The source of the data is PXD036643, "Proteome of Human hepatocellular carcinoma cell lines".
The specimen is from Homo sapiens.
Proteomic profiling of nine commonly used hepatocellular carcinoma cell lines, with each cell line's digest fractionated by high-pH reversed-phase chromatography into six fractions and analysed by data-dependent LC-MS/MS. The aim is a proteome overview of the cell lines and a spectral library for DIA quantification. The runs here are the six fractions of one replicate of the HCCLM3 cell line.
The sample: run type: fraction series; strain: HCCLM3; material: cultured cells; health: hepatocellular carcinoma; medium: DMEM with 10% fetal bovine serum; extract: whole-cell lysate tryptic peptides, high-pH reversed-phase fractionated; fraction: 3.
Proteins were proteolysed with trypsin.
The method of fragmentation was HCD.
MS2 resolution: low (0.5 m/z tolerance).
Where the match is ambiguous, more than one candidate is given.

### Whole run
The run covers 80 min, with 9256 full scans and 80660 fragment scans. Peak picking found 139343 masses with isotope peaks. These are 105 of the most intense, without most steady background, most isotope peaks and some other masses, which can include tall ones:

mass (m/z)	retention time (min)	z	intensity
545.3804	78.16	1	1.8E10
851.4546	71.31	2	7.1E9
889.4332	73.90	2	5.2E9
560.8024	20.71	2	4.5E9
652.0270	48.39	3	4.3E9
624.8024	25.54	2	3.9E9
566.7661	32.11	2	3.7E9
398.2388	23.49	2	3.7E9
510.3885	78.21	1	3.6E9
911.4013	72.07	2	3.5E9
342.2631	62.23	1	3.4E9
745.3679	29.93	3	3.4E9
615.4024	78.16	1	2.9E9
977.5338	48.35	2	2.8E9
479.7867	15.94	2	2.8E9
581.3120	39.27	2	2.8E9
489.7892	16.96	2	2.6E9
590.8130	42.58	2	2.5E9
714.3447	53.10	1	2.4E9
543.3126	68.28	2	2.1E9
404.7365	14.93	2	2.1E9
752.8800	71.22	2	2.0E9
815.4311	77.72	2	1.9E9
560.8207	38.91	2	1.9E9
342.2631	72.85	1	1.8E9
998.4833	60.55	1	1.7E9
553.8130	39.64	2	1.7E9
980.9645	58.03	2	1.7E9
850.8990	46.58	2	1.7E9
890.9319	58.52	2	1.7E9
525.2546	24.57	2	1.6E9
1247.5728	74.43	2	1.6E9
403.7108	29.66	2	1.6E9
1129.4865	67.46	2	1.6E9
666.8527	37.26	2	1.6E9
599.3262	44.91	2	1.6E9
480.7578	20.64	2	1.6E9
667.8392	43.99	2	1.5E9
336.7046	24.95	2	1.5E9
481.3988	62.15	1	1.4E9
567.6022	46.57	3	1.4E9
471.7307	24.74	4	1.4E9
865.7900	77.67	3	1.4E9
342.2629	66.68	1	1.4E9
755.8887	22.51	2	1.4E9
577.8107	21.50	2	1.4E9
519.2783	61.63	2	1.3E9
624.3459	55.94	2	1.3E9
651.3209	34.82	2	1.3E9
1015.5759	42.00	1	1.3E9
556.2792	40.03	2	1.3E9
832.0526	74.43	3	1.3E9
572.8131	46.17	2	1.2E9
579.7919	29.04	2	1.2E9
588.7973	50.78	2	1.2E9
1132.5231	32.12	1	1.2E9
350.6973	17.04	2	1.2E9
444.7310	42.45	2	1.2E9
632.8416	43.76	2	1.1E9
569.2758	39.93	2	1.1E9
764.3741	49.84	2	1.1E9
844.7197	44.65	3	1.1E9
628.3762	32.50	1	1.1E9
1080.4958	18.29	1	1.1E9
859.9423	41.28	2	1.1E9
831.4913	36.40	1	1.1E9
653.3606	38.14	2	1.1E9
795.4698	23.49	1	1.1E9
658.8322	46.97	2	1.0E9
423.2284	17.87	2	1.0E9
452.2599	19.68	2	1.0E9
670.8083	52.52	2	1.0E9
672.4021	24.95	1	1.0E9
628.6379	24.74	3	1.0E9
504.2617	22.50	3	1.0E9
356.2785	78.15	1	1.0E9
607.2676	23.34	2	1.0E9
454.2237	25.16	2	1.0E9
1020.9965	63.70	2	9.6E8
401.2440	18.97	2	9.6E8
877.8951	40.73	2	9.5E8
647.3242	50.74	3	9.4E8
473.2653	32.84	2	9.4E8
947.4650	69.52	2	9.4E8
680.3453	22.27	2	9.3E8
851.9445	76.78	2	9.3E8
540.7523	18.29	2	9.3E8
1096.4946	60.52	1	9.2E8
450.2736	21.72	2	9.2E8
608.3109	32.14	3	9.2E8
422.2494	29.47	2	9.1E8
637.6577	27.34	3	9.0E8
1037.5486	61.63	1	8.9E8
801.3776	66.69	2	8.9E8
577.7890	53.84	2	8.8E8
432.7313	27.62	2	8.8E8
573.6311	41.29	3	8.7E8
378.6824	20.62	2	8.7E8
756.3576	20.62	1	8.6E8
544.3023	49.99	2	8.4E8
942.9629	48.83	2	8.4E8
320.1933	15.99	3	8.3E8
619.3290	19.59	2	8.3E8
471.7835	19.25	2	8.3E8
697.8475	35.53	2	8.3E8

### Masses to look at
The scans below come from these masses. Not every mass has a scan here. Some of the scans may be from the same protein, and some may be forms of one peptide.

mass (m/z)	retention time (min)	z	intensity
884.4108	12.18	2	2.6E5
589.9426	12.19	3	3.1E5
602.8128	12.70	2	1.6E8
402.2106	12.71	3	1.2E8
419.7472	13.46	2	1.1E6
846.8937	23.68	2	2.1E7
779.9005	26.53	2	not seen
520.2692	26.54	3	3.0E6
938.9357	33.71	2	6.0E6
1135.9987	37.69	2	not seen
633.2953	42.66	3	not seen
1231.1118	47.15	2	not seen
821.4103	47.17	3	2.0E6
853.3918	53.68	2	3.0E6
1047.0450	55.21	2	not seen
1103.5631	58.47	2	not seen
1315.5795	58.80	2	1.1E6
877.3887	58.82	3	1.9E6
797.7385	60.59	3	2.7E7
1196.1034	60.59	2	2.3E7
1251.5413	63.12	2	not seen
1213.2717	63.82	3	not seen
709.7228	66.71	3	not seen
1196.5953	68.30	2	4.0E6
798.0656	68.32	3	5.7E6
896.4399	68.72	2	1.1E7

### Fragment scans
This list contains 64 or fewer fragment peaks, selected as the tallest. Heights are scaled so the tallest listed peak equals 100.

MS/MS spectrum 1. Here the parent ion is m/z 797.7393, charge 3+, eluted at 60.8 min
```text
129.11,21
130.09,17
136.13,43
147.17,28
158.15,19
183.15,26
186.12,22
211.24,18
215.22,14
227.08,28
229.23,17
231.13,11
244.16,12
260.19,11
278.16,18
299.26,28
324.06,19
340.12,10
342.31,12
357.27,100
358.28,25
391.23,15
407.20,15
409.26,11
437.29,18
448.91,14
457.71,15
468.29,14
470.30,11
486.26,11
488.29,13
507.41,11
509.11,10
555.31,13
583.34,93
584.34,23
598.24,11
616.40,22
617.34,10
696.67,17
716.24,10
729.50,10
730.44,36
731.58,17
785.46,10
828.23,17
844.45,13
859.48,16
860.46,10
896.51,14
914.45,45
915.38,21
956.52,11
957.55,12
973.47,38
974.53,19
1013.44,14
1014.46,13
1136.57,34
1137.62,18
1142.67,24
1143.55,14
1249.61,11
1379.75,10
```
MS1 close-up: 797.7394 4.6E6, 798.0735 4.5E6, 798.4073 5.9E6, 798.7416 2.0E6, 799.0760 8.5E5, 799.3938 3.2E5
Candidate peptides:
- NALKQETEVELYNEFPEPIK	very strong, 99%
Source protein: Ras-related protein Rab-7a (RAB7A, P51149)
Interpreted peaks:
129.11	y1-H2O
136.13	Y immonium
147.17	y1
158.15	a2
186.12	b2
260.19	y2
278.16	b5(2+)
299.26	b3
357.27	y3
358.28	y3 isotope
409.26	b4-H2O
457.71	b8(2+)
468.29	y4-H2O
486.26	y4
507.41	b9(2+)
555.31	b5
583.34	y5
584.34	y5 isotope
730.44	y6
731.58	y6 isotope
785.46	b7
859.48	y7
860.46	y7 isotope
914.45	b8
915.38	b8 isotope
956.52	y8-NH3
973.47	y8
974.53	y8 isotope
1013.44	b9
1136.57	y9
1137.62	y9 isotope
1142.67	b10
1143.55	b10 isotope
1249.61	y10

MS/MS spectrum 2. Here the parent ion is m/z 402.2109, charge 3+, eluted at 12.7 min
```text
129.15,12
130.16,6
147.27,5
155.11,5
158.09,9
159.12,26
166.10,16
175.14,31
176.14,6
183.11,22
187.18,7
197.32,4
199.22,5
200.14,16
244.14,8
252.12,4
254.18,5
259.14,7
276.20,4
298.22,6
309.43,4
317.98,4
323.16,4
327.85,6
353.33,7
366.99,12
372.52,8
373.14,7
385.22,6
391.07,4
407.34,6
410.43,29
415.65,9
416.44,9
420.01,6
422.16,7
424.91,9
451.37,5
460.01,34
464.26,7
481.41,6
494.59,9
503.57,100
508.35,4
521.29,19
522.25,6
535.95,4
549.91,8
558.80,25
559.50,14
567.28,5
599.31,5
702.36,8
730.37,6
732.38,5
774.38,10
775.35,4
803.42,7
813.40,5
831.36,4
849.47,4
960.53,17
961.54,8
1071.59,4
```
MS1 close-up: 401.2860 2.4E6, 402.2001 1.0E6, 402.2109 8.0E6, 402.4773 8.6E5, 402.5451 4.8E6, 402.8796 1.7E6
Candidate peptides:
- MLEENTNILK	strong, 95%
Source protein: Tropomodulin-3 (TMOD3, Q9NYL9)
Interpreted peaks:
129.15	y1-H2O
147.27	y1
416.44	y7(2+)
503.57	b4
599.31	b5-H2O
702.36	y6
831.36	y7
960.53	y8
961.54	y8 isotope

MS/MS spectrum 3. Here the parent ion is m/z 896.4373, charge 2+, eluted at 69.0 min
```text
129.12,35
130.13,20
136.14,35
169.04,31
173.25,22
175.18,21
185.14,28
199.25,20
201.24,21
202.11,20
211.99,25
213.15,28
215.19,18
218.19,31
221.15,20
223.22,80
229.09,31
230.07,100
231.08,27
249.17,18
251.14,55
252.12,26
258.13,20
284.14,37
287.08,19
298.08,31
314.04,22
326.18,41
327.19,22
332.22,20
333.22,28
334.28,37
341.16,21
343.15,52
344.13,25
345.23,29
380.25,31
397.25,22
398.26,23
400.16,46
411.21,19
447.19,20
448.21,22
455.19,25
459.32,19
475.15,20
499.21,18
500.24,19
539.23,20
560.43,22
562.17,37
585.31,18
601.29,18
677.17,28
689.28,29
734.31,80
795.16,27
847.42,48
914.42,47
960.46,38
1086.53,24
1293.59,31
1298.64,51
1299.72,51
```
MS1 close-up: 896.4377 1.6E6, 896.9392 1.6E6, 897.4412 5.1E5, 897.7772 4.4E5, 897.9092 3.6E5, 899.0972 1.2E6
Candidate peptides:
- NDLGVGYLLIGDN[Deamidated]DNAK	weak, 60%
- NDLGVGYLLIGDNDN[Deamidated]AK	very weak, 35%
The fragments leave the site open.
Source protein: Aspartyl/asparaginyl beta-hydroxylase (ASPH, Q12797)
Interpreted peaks for the first candidate:
129.12	y1-H2O
136.14	Y immonium
211.99	b2-H2O
213.15	b2-NH3
218.19	y2
230.07	b2
326.18	b3-NH3
332.22	y3
343.15	b3
400.16	b4
447.19	y4
499.21	b5
539.23	b6-NH3
562.17	y5
677.17	y6
734.31	y7
847.42	y8
960.46	y9
1293.59	y12

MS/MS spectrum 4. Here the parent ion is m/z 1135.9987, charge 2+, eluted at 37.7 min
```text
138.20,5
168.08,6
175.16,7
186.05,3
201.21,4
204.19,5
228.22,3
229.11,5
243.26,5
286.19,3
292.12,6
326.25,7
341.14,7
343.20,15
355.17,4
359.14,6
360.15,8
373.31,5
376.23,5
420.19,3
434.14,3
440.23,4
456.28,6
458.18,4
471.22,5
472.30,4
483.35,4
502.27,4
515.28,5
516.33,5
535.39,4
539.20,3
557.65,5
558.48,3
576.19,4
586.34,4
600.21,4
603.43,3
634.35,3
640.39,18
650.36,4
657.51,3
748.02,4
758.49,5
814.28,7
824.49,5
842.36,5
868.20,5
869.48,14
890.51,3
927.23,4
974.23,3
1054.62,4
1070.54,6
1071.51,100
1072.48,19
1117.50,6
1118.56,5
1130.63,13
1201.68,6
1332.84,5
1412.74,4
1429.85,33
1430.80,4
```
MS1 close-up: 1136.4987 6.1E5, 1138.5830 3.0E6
Candidate peptides:
- ESC[Carbamidomethyl]QAEHPMASC[Carbamidomethyl]QDALLPAR	very strong, 99%
Source protein: Transforming acidic coiled-coil-containing protein 2 (TACC2, O95359)
Interpreted peaks:
175.16	y1
228.22	y2-H2O
229.11	y2-NH3
326.25	y3-NH3
343.20	y3
359.14	b3-H2O
360.15	b3-NH3
456.28	y4
576.19	b5
640.39	y6
814.28	a7
824.49	b7-H2O
842.36	b7
1070.54	b9
1071.51	y19(2+)
1130.63	y10
1201.68	y11
1332.84	y12
1412.74	y13-NH3
1429.85	y13
1430.80	y13 isotope

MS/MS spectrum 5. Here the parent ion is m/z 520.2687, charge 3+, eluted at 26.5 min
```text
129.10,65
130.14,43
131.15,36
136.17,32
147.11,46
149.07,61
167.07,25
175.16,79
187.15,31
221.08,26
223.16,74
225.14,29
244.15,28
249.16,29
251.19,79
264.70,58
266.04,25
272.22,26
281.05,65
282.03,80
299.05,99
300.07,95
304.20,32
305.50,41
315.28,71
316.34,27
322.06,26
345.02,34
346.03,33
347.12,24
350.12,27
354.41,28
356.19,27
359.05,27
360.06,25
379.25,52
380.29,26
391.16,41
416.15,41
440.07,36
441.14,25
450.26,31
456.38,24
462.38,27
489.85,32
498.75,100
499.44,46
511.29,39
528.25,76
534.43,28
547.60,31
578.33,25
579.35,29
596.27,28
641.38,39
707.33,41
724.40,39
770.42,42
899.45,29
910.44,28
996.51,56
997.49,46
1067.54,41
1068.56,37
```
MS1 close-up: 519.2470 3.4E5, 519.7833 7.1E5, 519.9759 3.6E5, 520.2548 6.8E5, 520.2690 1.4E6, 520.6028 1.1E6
Candidate peptides:
- LQHLAPEELHTDR	very strong, 99%
Source protein: Transforming acidic coiled-coil-containing protein 2 (TACC2, O95359)
Interpreted peaks:
175.16	y1
225.14	b2-NH3
264.70	y4(2+)
272.22	y2-H2O
379.25	b3
391.16	y3
440.07	y11(3+)
450.26	y7(2+)
462.38	b12(3+)
498.75	y8(2+)
528.25	y4
534.43	y9(2+)
641.38	y5
770.42	y6
899.45	y7
996.51	y8
1067.54	y9

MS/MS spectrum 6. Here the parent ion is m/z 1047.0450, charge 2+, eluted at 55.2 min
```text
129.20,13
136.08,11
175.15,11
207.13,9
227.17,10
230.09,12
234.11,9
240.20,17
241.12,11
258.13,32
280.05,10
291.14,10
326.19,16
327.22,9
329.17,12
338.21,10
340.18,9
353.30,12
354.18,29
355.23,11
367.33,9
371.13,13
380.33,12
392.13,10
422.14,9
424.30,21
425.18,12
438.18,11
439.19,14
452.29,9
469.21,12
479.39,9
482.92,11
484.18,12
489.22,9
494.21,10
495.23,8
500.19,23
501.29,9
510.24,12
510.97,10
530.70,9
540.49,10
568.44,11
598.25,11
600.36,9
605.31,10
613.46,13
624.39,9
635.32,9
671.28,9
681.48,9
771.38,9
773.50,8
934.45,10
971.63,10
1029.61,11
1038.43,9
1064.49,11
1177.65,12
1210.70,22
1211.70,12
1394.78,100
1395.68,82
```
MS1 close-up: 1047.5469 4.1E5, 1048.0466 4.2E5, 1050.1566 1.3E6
Candidate peptides:
- QELASGLPSPAATQELPVER	strong, 90%
Source protein: Transforming acidic coiled-coil-containing protein 2 (TACC2, O95359)
Interpreted peaks:
175.15	y1
230.09	a2
240.20	b2-H2O
258.13	b2
353.30	b3-H2O
354.18	b3-NH3
371.13	b3
424.30	b4-H2O
500.19	y4
613.46	y5
681.48	b7-H2O
971.63	y8
1210.70	y11
1211.70	y11 isotope
1394.78	y13
1395.68	y13 isotope

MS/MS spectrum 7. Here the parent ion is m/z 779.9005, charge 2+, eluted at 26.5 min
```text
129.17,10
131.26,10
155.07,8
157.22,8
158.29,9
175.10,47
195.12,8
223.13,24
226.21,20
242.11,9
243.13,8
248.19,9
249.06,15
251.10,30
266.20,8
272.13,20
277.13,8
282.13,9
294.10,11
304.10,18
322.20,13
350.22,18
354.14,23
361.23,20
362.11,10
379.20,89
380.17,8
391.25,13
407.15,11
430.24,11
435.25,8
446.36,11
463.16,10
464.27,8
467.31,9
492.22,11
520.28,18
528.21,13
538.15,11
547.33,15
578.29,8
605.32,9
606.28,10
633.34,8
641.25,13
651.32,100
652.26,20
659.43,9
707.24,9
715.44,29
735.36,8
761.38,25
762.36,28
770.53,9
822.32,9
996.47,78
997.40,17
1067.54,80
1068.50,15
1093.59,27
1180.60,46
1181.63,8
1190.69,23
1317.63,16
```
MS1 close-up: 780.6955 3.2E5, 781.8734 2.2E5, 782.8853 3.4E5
Same neutral mass as scan 5, at another charge and at about the same time. The peaks in common include that scan's b3, y1, y3, y4, y5, y8 and y9.
Candidate peptides:
- LQHLAPEELHTDR	very strong, 99%
Source protein: Transforming acidic coiled-coil-containing protein 2 (TACC2, O95359)
Interpreted peaks:
157.22	y1-H2O
175.10	y1
242.11	b2
272.13	y2-H2O
361.23	b3-H2O
379.20	b3
380.17	b3 isotope
391.25	y3
492.22	b4
528.21	y4
641.25	y5
659.43	y11(2+)
761.38	a7
996.47	y8
997.40	y8 isotope
1067.54	y9
1068.50	y9 isotope
1180.60	y10
1181.63	y10 isotope
1317.63	y11

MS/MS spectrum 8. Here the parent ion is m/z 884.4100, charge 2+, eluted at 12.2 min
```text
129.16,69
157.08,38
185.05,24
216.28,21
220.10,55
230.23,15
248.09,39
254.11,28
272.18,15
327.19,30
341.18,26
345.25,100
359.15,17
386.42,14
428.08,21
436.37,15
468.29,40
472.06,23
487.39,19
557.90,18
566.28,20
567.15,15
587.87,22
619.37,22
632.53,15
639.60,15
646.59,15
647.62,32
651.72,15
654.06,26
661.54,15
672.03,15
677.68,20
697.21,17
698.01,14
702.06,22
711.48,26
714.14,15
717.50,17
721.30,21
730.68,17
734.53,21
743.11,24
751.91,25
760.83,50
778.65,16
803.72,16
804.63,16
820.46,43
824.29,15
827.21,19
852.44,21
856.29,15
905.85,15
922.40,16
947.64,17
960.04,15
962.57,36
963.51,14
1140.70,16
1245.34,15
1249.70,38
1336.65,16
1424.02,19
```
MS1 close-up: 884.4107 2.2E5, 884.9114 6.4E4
Candidate peptides:
- C[Carbamidomethyl]SPSSSSINNSSSKPTK	very strong, 99%
Source protein: Ataxin-7 (ATXN7, O15265)
Interpreted peaks:
129.16	y1-H2O
220.10	a2
230.23	b2-H2O or y2-H2O
248.09	b2 or y2
327.19	b3-H2O
345.25	y3 or b3
647.62	y6
717.50	y7-NH3
734.53	y7
760.83	y15(2+) or b15(2+)
962.57	y9
963.51	y9 isotope
1249.70	y12
1336.65	y13

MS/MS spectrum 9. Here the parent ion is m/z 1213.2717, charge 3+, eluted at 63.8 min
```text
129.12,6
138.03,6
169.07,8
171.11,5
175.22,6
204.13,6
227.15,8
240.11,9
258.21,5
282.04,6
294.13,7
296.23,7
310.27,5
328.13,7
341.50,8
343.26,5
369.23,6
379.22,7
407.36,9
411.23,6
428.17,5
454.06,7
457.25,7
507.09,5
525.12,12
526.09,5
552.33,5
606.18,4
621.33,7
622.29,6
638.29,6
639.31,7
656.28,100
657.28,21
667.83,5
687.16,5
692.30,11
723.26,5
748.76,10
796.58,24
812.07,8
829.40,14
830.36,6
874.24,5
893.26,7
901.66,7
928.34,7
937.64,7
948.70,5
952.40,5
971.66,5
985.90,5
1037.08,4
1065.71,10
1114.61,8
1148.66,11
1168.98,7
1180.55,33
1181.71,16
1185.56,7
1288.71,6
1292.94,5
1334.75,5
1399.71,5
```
Candidate peptides:
- RSPLSDPPSQDPTPAATPETPPVISAVVHATDEEK as its M+1 isotope	strong, 90%
Source protein: Transforming acidic coiled-coil-containing protein 2 (TACC2, O95359)
Interpreted peaks:
171.11	b3(2+)
227.15	b2-NH3
258.21	y2-H2O
621.33	y5
638.29	b6-H2O
656.28	b6
657.28	b6 isotope
692.30	y6
796.58	y15(2+)
829.40	y7
830.36	y7 isotope
928.34	y8
937.64	b9
1065.71	b10
1180.55	b11 or y23(2+)
1185.56	y11

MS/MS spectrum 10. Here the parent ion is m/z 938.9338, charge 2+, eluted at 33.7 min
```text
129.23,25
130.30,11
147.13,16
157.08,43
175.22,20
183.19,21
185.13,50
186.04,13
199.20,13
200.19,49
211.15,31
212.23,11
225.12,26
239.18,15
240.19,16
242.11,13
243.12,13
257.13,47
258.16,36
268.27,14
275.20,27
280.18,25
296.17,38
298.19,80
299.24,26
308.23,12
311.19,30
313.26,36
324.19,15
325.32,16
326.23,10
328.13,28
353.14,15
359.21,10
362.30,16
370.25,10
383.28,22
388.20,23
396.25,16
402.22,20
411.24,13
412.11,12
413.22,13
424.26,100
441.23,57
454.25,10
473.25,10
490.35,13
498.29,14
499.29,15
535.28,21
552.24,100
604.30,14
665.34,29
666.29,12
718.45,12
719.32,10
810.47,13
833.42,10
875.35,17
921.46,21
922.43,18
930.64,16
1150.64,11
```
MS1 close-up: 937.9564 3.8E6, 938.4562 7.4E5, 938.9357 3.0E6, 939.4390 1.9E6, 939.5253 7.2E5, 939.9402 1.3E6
Candidate peptides:
- SPLIESTANMDNNQSQK	very strong, 99%
Source protein: Protein phosphatase 1 regulatory subunit 12A (PPP1R12A, O14974)
Interpreted peaks:
147.13	y1
157.08	a2
185.13	b2
257.13	y2-H2O
275.20	y2
280.18	b3-H2O
298.19	b3
362.30	y3
383.28	a4
411.24	b4
473.25	y4-NH3
490.35	y4
604.30	y5
718.45	y6
833.42	y7

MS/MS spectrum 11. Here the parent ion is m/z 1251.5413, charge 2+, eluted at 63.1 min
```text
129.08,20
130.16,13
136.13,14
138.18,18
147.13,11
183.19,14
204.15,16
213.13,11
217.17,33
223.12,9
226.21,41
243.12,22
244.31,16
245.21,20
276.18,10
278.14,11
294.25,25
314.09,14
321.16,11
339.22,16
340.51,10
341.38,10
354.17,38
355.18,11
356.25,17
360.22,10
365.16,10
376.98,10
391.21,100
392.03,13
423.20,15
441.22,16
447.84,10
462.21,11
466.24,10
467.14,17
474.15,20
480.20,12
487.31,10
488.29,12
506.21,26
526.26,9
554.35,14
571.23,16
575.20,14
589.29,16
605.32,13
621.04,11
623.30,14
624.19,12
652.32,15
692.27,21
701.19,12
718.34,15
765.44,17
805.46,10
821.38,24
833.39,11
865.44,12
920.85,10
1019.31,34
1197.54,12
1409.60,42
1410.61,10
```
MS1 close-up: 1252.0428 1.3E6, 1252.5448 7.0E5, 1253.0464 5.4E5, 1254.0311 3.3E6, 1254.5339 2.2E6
Candidate peptides:
- LPQQSYNFDPDTC[Carbamidomethyl]DESVDPFK	very strong, 99%
Source protein: Transforming acidic coiled-coil-containing protein 2 (TACC2, O95359)
Interpreted peaks:
129.08	y1-H2O
136.13	Y immonium
147.13	y1
183.19	a2
276.18	y2-H2O
294.25	y2
321.16	b3-H2O
339.22	b3
391.21	y3
392.03	y3 isotope
467.14	b4
506.21	y4
526.26	a5
554.35	b5
605.32	y5
692.27	y6
821.38	y7
1197.54	y10
1409.60	y12
1410.61	y12 isotope

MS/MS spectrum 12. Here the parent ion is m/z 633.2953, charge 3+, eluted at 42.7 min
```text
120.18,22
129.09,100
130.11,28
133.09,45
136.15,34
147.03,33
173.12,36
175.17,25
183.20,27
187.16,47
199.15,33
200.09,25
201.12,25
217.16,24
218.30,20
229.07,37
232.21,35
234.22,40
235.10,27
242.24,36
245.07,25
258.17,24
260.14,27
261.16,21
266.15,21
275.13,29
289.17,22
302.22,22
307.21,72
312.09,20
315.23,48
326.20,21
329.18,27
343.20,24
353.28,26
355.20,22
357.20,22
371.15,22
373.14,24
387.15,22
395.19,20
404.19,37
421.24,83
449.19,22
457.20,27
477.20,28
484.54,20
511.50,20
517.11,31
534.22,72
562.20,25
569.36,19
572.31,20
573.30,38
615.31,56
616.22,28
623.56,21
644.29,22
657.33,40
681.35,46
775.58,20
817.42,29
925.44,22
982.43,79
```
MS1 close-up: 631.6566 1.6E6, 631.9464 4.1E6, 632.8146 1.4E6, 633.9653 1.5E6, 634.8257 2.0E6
Candidate peptides:
- LKESAQC[Carbamidomethyl]VGDEFLNC[Carbamidomethyl]K	very strong, 99%
Source protein: Sorting nexin-8 (SNX8, Q9Y5X2)
Interpreted peaks:
120.18	F immonium
129.09	y1-H2O
147.03	y1
242.24	b2
289.17	y2-H2O
307.21	y2
329.18	b6(2+)
343.20	a3
353.28	b3-H2O
371.15	b3
421.24	y3
534.22	y4
657.33	b6
681.35	y5
817.42	b7
925.44	y7
982.43	y8

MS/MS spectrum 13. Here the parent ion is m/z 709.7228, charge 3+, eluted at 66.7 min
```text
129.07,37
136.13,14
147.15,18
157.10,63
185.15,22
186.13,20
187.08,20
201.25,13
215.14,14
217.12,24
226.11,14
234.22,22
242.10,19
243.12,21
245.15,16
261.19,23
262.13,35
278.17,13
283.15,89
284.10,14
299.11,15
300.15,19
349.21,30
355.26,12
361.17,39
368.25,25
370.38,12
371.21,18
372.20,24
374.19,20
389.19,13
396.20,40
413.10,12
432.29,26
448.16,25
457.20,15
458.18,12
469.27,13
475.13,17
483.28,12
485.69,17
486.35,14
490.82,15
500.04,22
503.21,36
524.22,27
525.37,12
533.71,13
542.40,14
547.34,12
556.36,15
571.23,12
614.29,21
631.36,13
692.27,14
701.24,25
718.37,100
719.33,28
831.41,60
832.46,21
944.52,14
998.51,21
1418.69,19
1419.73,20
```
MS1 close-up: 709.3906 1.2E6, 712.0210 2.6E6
Candidate peptides:
- ALPGQLKPFETLLSQNQGGK as its M+1 isotope	strong, 90%
Source protein: Glutathione S-transferase P (GSTP1, P09211)
Interpreted peaks:
129.07	y1-H2O
147.15	y1
157.10	a2
185.15	b2
187.08	y2-NH3
243.12	y3-H2O
261.19	y3
371.21	y4-H2O
372.20	y4-NH3
389.19	y4
503.21	y5
614.29	y6-NH3
631.36	y6
718.37	y7
719.33	y7 isotope
831.41	y8
832.46	y8 isotope
944.52	y9
1418.69	y13
1419.73	y13 isotope

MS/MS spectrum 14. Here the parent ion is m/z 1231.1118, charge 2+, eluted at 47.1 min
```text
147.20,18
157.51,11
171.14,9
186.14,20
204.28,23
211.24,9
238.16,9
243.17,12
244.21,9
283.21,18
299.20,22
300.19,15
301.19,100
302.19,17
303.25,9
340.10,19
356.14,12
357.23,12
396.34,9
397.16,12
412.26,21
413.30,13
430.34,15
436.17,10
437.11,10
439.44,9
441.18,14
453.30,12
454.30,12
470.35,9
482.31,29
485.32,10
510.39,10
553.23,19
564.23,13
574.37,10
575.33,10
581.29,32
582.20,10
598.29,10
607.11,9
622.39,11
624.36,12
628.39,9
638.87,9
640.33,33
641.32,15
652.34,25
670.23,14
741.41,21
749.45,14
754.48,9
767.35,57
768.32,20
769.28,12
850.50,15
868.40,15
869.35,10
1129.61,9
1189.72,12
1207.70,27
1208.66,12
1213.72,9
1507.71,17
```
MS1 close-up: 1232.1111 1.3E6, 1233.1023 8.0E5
Candidate peptides:
- NALGNQSTPAPPTGEVADTPLEPGK	very strong, 99%
Source protein: Transforming acidic coiled-coil-containing protein 2 (TACC2, O95359)
Interpreted peaks:
147.20	y1
186.14	b2
204.28	y2
283.21	y3-H2O
299.20	b3
301.19	y3
356.14	b4
412.26	y4-H2O
430.34	y4
453.30	b5-NH3
470.35	b5
581.29	b6-NH3
582.20	b6-NH3 isotope
598.29	b6
607.11	y12(2+)
622.39	y6-H2O
640.33	y6
641.32	y6 isotope
741.41	y7
754.48	y15(2+)
1507.71	y15

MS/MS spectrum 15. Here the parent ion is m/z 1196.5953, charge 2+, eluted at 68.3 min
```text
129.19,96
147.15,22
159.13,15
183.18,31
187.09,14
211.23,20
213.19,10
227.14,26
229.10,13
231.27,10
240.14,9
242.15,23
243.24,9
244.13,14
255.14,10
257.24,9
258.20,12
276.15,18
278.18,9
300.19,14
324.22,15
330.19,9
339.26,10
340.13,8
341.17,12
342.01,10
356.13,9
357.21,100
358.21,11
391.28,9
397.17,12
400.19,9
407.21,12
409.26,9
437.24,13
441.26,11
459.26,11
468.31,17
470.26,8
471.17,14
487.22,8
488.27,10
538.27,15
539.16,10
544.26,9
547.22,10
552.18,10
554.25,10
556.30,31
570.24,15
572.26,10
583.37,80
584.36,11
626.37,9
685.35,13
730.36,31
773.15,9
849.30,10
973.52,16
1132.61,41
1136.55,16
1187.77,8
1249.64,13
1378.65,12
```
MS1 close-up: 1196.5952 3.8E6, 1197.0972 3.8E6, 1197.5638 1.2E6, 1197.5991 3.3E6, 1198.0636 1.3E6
Against scan 1, the neutral mass is about 0.98 Da heavier. Recurring here: scan 1's y1, y3, y5, y6, y8, y9 and y10.
Candidate peptides:
- N[Deamidated]ALKQETEVELYNEFPEPIK	strong, 95%
Source protein: Ras-related protein Rab-7a (RAB7A, P51149)
Interpreted peaks:
129.19	y1-H2O
147.15	y1
159.13	a2
187.09	b2
242.15	y2-H2O
300.19	b3
339.26	y3-H2O
357.21	y3
358.21	y3 isotope
400.19	a4
468.31	y4-H2O
538.27	b5-H2O
556.30	b5
583.37	y5
584.36	y5 isotope
685.35	b6
730.36	y6
973.52	y8
1136.55	y9
1187.77	parent-H2O(2+)
1249.64	y10
1378.65	y11

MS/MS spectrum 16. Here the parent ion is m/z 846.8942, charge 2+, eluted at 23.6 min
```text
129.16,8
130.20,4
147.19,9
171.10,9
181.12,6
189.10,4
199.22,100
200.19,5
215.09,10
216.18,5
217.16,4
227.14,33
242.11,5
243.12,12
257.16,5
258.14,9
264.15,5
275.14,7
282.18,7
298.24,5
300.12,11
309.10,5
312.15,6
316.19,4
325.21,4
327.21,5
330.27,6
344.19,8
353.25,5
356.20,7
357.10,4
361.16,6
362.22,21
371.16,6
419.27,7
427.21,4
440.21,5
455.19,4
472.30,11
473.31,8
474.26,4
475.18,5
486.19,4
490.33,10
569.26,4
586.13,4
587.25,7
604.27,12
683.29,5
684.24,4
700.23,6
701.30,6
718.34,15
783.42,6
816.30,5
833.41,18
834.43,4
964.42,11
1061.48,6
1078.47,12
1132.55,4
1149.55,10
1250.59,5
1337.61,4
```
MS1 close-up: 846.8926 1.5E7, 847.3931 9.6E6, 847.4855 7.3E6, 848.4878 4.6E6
Relative to scan 10, this peptide measures about 184.08 Da lighter. Recurring here: scan 10's y1, y2, y3, y4, y5, y6 and y7. Shifted by that mass: scan 10's b4 to 227.14 (b2 here).
Candidate peptides:
- LIESTANMDNNQSQK	very strong, 99%
Source protein: Protein phosphatase 1 regulatory subunit 12A (PPP1R12A, O14974)
Interpreted peaks:
129.16	y1-H2O
147.19	y1
199.22	a2
227.14	b2
257.16	y2-H2O
258.14	y2-NH3
275.14	y2
344.19	y3-H2O
356.20	b3
362.22	y3
472.30	y4-H2O
490.33	y4
604.27	y5
718.34	y6
816.30	y7-NH3
833.41	y7
834.43	y7 isotope
964.42	y8
1078.47	y9
1132.55	y10-NH3
1149.55	y10
1250.59	y11
1337.61	y12

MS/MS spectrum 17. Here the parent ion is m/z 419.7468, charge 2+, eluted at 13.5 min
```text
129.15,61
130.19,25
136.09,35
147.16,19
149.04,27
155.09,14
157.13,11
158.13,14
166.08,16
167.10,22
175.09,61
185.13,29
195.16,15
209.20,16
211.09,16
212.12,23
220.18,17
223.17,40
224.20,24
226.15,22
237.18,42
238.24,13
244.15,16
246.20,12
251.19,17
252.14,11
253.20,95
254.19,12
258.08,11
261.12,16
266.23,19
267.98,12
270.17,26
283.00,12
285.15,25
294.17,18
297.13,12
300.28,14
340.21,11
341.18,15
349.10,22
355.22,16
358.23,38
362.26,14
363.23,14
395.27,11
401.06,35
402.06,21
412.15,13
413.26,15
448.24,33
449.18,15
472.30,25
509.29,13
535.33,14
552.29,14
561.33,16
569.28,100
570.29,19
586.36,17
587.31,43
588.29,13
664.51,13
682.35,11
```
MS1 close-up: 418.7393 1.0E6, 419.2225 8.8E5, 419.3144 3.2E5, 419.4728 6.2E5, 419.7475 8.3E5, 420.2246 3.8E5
Candidate peptides:
- IRPPAER	moderate, 80%
Interpreted peaks:
157.13	y1-H2O
175.09	y1
253.20	b2-NH3
270.17	b2
472.30	y4
535.33	b5
569.28	y5
570.29	y5 isotope

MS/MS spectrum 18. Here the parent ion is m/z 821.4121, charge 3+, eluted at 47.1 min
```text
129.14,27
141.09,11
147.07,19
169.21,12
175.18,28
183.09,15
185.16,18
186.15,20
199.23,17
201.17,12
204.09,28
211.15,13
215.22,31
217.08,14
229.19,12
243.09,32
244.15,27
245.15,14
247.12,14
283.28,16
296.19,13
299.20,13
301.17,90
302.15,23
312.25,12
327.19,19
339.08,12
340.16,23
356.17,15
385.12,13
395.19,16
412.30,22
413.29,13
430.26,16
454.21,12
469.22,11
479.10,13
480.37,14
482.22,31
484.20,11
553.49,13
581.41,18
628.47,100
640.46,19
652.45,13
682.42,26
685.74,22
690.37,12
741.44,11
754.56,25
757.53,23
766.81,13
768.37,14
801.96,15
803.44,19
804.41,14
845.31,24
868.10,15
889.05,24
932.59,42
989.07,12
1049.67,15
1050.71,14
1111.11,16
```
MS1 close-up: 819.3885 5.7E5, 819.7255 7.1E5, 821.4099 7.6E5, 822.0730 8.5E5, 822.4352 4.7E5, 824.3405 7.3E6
Candidate peptides:
- NALGNQSTPAPPTGEVADTPLEPGK as its M+1 isotope	very strong, 98%
Source protein: Transforming acidic coiled-coil-containing protein 2 (TACC2, O95359)
Interpreted peaks:
129.14	y1-H2O
147.07	y1
186.15	b2
204.09	y2
283.28	y3-H2O
299.20	b3
301.17	y3
356.17	b4
412.30	y4-H2O
430.26	y4
640.46	y6
741.44	y7
754.56	y15(2+)
768.37	b8-H2O or b16(2+)
803.44	b17(2+)
889.05	y18(2+)
932.59	y19(2+)

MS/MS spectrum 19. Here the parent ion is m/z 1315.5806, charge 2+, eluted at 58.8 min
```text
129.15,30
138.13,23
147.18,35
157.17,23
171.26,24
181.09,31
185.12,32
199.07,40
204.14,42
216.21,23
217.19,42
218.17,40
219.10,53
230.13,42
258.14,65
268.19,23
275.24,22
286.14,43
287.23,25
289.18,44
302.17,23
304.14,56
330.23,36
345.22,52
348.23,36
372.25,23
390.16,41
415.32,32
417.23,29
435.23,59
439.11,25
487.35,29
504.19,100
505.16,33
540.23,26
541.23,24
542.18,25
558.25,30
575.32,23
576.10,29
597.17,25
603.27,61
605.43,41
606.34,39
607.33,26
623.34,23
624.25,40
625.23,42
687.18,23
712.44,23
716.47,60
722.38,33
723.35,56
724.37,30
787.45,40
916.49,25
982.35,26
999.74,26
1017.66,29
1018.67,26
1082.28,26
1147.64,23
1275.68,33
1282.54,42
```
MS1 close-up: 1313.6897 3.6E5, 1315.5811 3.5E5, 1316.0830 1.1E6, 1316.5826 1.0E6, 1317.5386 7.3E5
Candidate peptides:
- MSESPTPC[Carbamidomethyl]SGSSFEETEALVNTAAK	very strong, 99%
Source protein: Transforming acidic coiled-coil-containing protein 2 (TACC2, O95359)
Interpreted peaks:
129.15	y1-H2O
147.18	y1
218.17	y2
219.10	b2
289.18	y3
348.23	b3
372.25	y4-H2O
390.16	y4
417.23	b4-H2O
435.23	b4
487.35	y5-NH3
504.19	y5
505.16	y5 isotope
603.27	y6
716.47	y7
787.45	y8
916.49	y9
999.74	y19(2+)
1017.66	y10
1275.68	y12

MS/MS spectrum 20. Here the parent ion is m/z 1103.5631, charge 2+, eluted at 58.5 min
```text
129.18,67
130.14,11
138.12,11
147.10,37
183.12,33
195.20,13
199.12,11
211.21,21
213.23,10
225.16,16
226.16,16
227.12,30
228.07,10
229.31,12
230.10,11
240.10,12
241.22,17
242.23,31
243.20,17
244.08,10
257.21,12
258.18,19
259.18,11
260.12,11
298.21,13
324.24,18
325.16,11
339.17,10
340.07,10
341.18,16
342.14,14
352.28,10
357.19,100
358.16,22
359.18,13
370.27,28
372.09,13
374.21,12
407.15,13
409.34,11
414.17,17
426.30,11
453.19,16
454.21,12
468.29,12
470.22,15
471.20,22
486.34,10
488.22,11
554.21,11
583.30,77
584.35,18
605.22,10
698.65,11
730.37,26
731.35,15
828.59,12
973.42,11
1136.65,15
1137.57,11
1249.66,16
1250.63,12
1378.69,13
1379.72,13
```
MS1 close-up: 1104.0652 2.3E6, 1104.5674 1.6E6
Relative to scan 1, the neutral mass is about 185.08 Da lighter. The peaks in common include scan 1's y1, y3, y4, y5, y6, y8, y9 and y10. Moved by the same mass: that scan's b5 to 370.27 (b3 here).
Candidate peptides:
- LKQETEVELYNEFPEPIK	very strong, 99%
Source protein: Ras-related protein Rab-7a (RAB7A, P51149)
Interpreted peaks:
129.18	y1-H2O
147.10	y1
225.16	b2-NH3
242.23	b2
339.17	y3-H2O
352.28	b3-H2O
357.19	y3
358.16	y3 isotope
370.27	b3
468.29	y4-H2O
471.20	a4
486.34	y4
583.30	y5
584.35	y5 isotope
730.37	y6
731.35	y6 isotope
973.42	y8
1136.65	y9
1137.57	y9 isotope
1249.66	y10
1250.63	y10 isotope
1378.69	y11
1379.72	y11 isotope

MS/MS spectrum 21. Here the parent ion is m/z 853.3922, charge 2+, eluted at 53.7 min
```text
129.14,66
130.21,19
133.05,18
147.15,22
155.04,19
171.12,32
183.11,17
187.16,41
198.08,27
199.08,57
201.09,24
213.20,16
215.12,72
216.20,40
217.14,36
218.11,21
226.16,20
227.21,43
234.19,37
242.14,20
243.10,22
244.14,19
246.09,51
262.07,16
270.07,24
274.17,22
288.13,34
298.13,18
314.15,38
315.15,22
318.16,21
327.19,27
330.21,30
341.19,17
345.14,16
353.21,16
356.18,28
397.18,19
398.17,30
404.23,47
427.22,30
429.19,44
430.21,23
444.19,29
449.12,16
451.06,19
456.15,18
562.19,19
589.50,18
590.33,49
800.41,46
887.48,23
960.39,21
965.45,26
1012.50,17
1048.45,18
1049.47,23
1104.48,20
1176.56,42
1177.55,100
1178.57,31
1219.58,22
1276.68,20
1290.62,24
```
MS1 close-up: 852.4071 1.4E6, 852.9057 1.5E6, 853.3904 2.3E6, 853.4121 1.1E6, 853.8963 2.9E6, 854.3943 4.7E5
Candidate peptides:
- GASEAADGC[Carbamidomethyl]SPLWGLSK	very strong, 99%
Source protein: Transforming acidic coiled-coil-containing protein 2 (TACC2, O95359)
Interpreted peaks:
129.14	b2 or y1-H2O
147.15	y1
198.08	b3-H2O
234.19	y2
327.19	b4-H2O
330.21	y3-NH3
345.14	b4
398.17	b5-H2O
404.23	y4
444.19	y8(2+)
590.33	y5
800.41	y7
887.48	y8
1104.48	y10
1219.58	y11
1290.62	y12

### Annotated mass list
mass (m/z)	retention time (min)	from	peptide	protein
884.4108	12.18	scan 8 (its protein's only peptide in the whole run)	C[Carbamidomethyl]SPSSSSINNSSSKPTK	ATXN7 (rests on one peptide)
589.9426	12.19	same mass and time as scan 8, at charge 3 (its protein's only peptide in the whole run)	C[Carbamidomethyl]SPSSSSINNSSSKPTK	ATXN7 (rests on one peptide)
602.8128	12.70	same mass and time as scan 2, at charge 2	MLEENTNILK	TMOD3
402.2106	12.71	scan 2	MLEENTNILK	TMOD3
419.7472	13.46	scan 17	IRPPAER (uncertain)	-
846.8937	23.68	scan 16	LIESTANMDNNQSQK	PPP1R12A
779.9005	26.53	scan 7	LQHLAPEELHTDR	TACC2
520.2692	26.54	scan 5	LQHLAPEELHTDR	TACC2
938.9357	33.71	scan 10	SPLIESTANMDNNQSQK	PPP1R12A
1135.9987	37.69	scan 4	ESC[Carbamidomethyl]QAEHPMASC[Carbamidomethyl]QDALLPAR	TACC2
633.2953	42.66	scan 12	LKESAQC[Carbamidomethyl]VGDEFLNC[Carbamidomethyl]K	SNX8
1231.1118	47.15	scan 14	NALGNQSTPAPPTGEVADTPLEPGK	TACC2
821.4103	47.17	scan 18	NALGNQSTPAPPTGEVADTPLEPGK as its M+1 isotope	TACC2
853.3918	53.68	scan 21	GASEAADGC[Carbamidomethyl]SPLWGLSK	TACC2
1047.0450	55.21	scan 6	QELASGLPSPAATQELPVER	TACC2
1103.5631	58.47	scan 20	LKQETEVELYNEFPEPIK	RAB7A
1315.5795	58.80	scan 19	MSESPTPC[Carbamidomethyl]SGSSFEETEALVNTAAK	TACC2
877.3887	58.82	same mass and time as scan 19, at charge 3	MSESPTPC[Carbamidomethyl]SGSSFEETEALVNTAAK	TACC2
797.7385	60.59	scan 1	NALKQETEVELYNEFPEPIK	RAB7A
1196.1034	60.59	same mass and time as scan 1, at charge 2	NALKQETEVELYNEFPEPIK	RAB7A
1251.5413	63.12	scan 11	LPQQSYNFDPDTC[Carbamidomethyl]DESVDPFK	TACC2
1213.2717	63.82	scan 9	RSPLSDPPSQDPTPAATPETPPVISAVVHATDEEK as its M+1 isotope	TACC2
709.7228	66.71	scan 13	ALPGQLKPFETLLSQNQGGK as its M+1 isotope	GSTP1
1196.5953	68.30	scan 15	N[Deamidated]ALKQETEVELYNEFPEPIK	RAB7A
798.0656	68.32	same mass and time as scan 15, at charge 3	N[Deamidated]ALKQETEVELYNEFPEPIK	RAB7A
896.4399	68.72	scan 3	NDLGVGYLLIGDN[Deamidated]DNAK (site uncertain)	ASPH

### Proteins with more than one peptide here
- Scans 1, 15 and 20: 2 peptides of Ras-related protein Rab-7a (RAB7A, P51149). These scans cover residues 172-191 of its 207 residues.
- Scans 4, 5, 6, 7, 9, 11, 14, 18, 19 and 21: 8 peptides of Transforming acidic coiled-coil-containing protein 2 (TACC2, O95359). These scans cover residues 1016-1032, 1179-1198, 1554-1573, 1673-1697, 1808-1820, 2362-2382, 2439-2473 and 2566-2590 of its 2948 residues.
- Scans 10 and 16: 2 peptides of Protein phosphatase 1 regulatory subunit 12A (PPP1R12A, O14974). These scans cover residues 299-315 of its 1030 residues.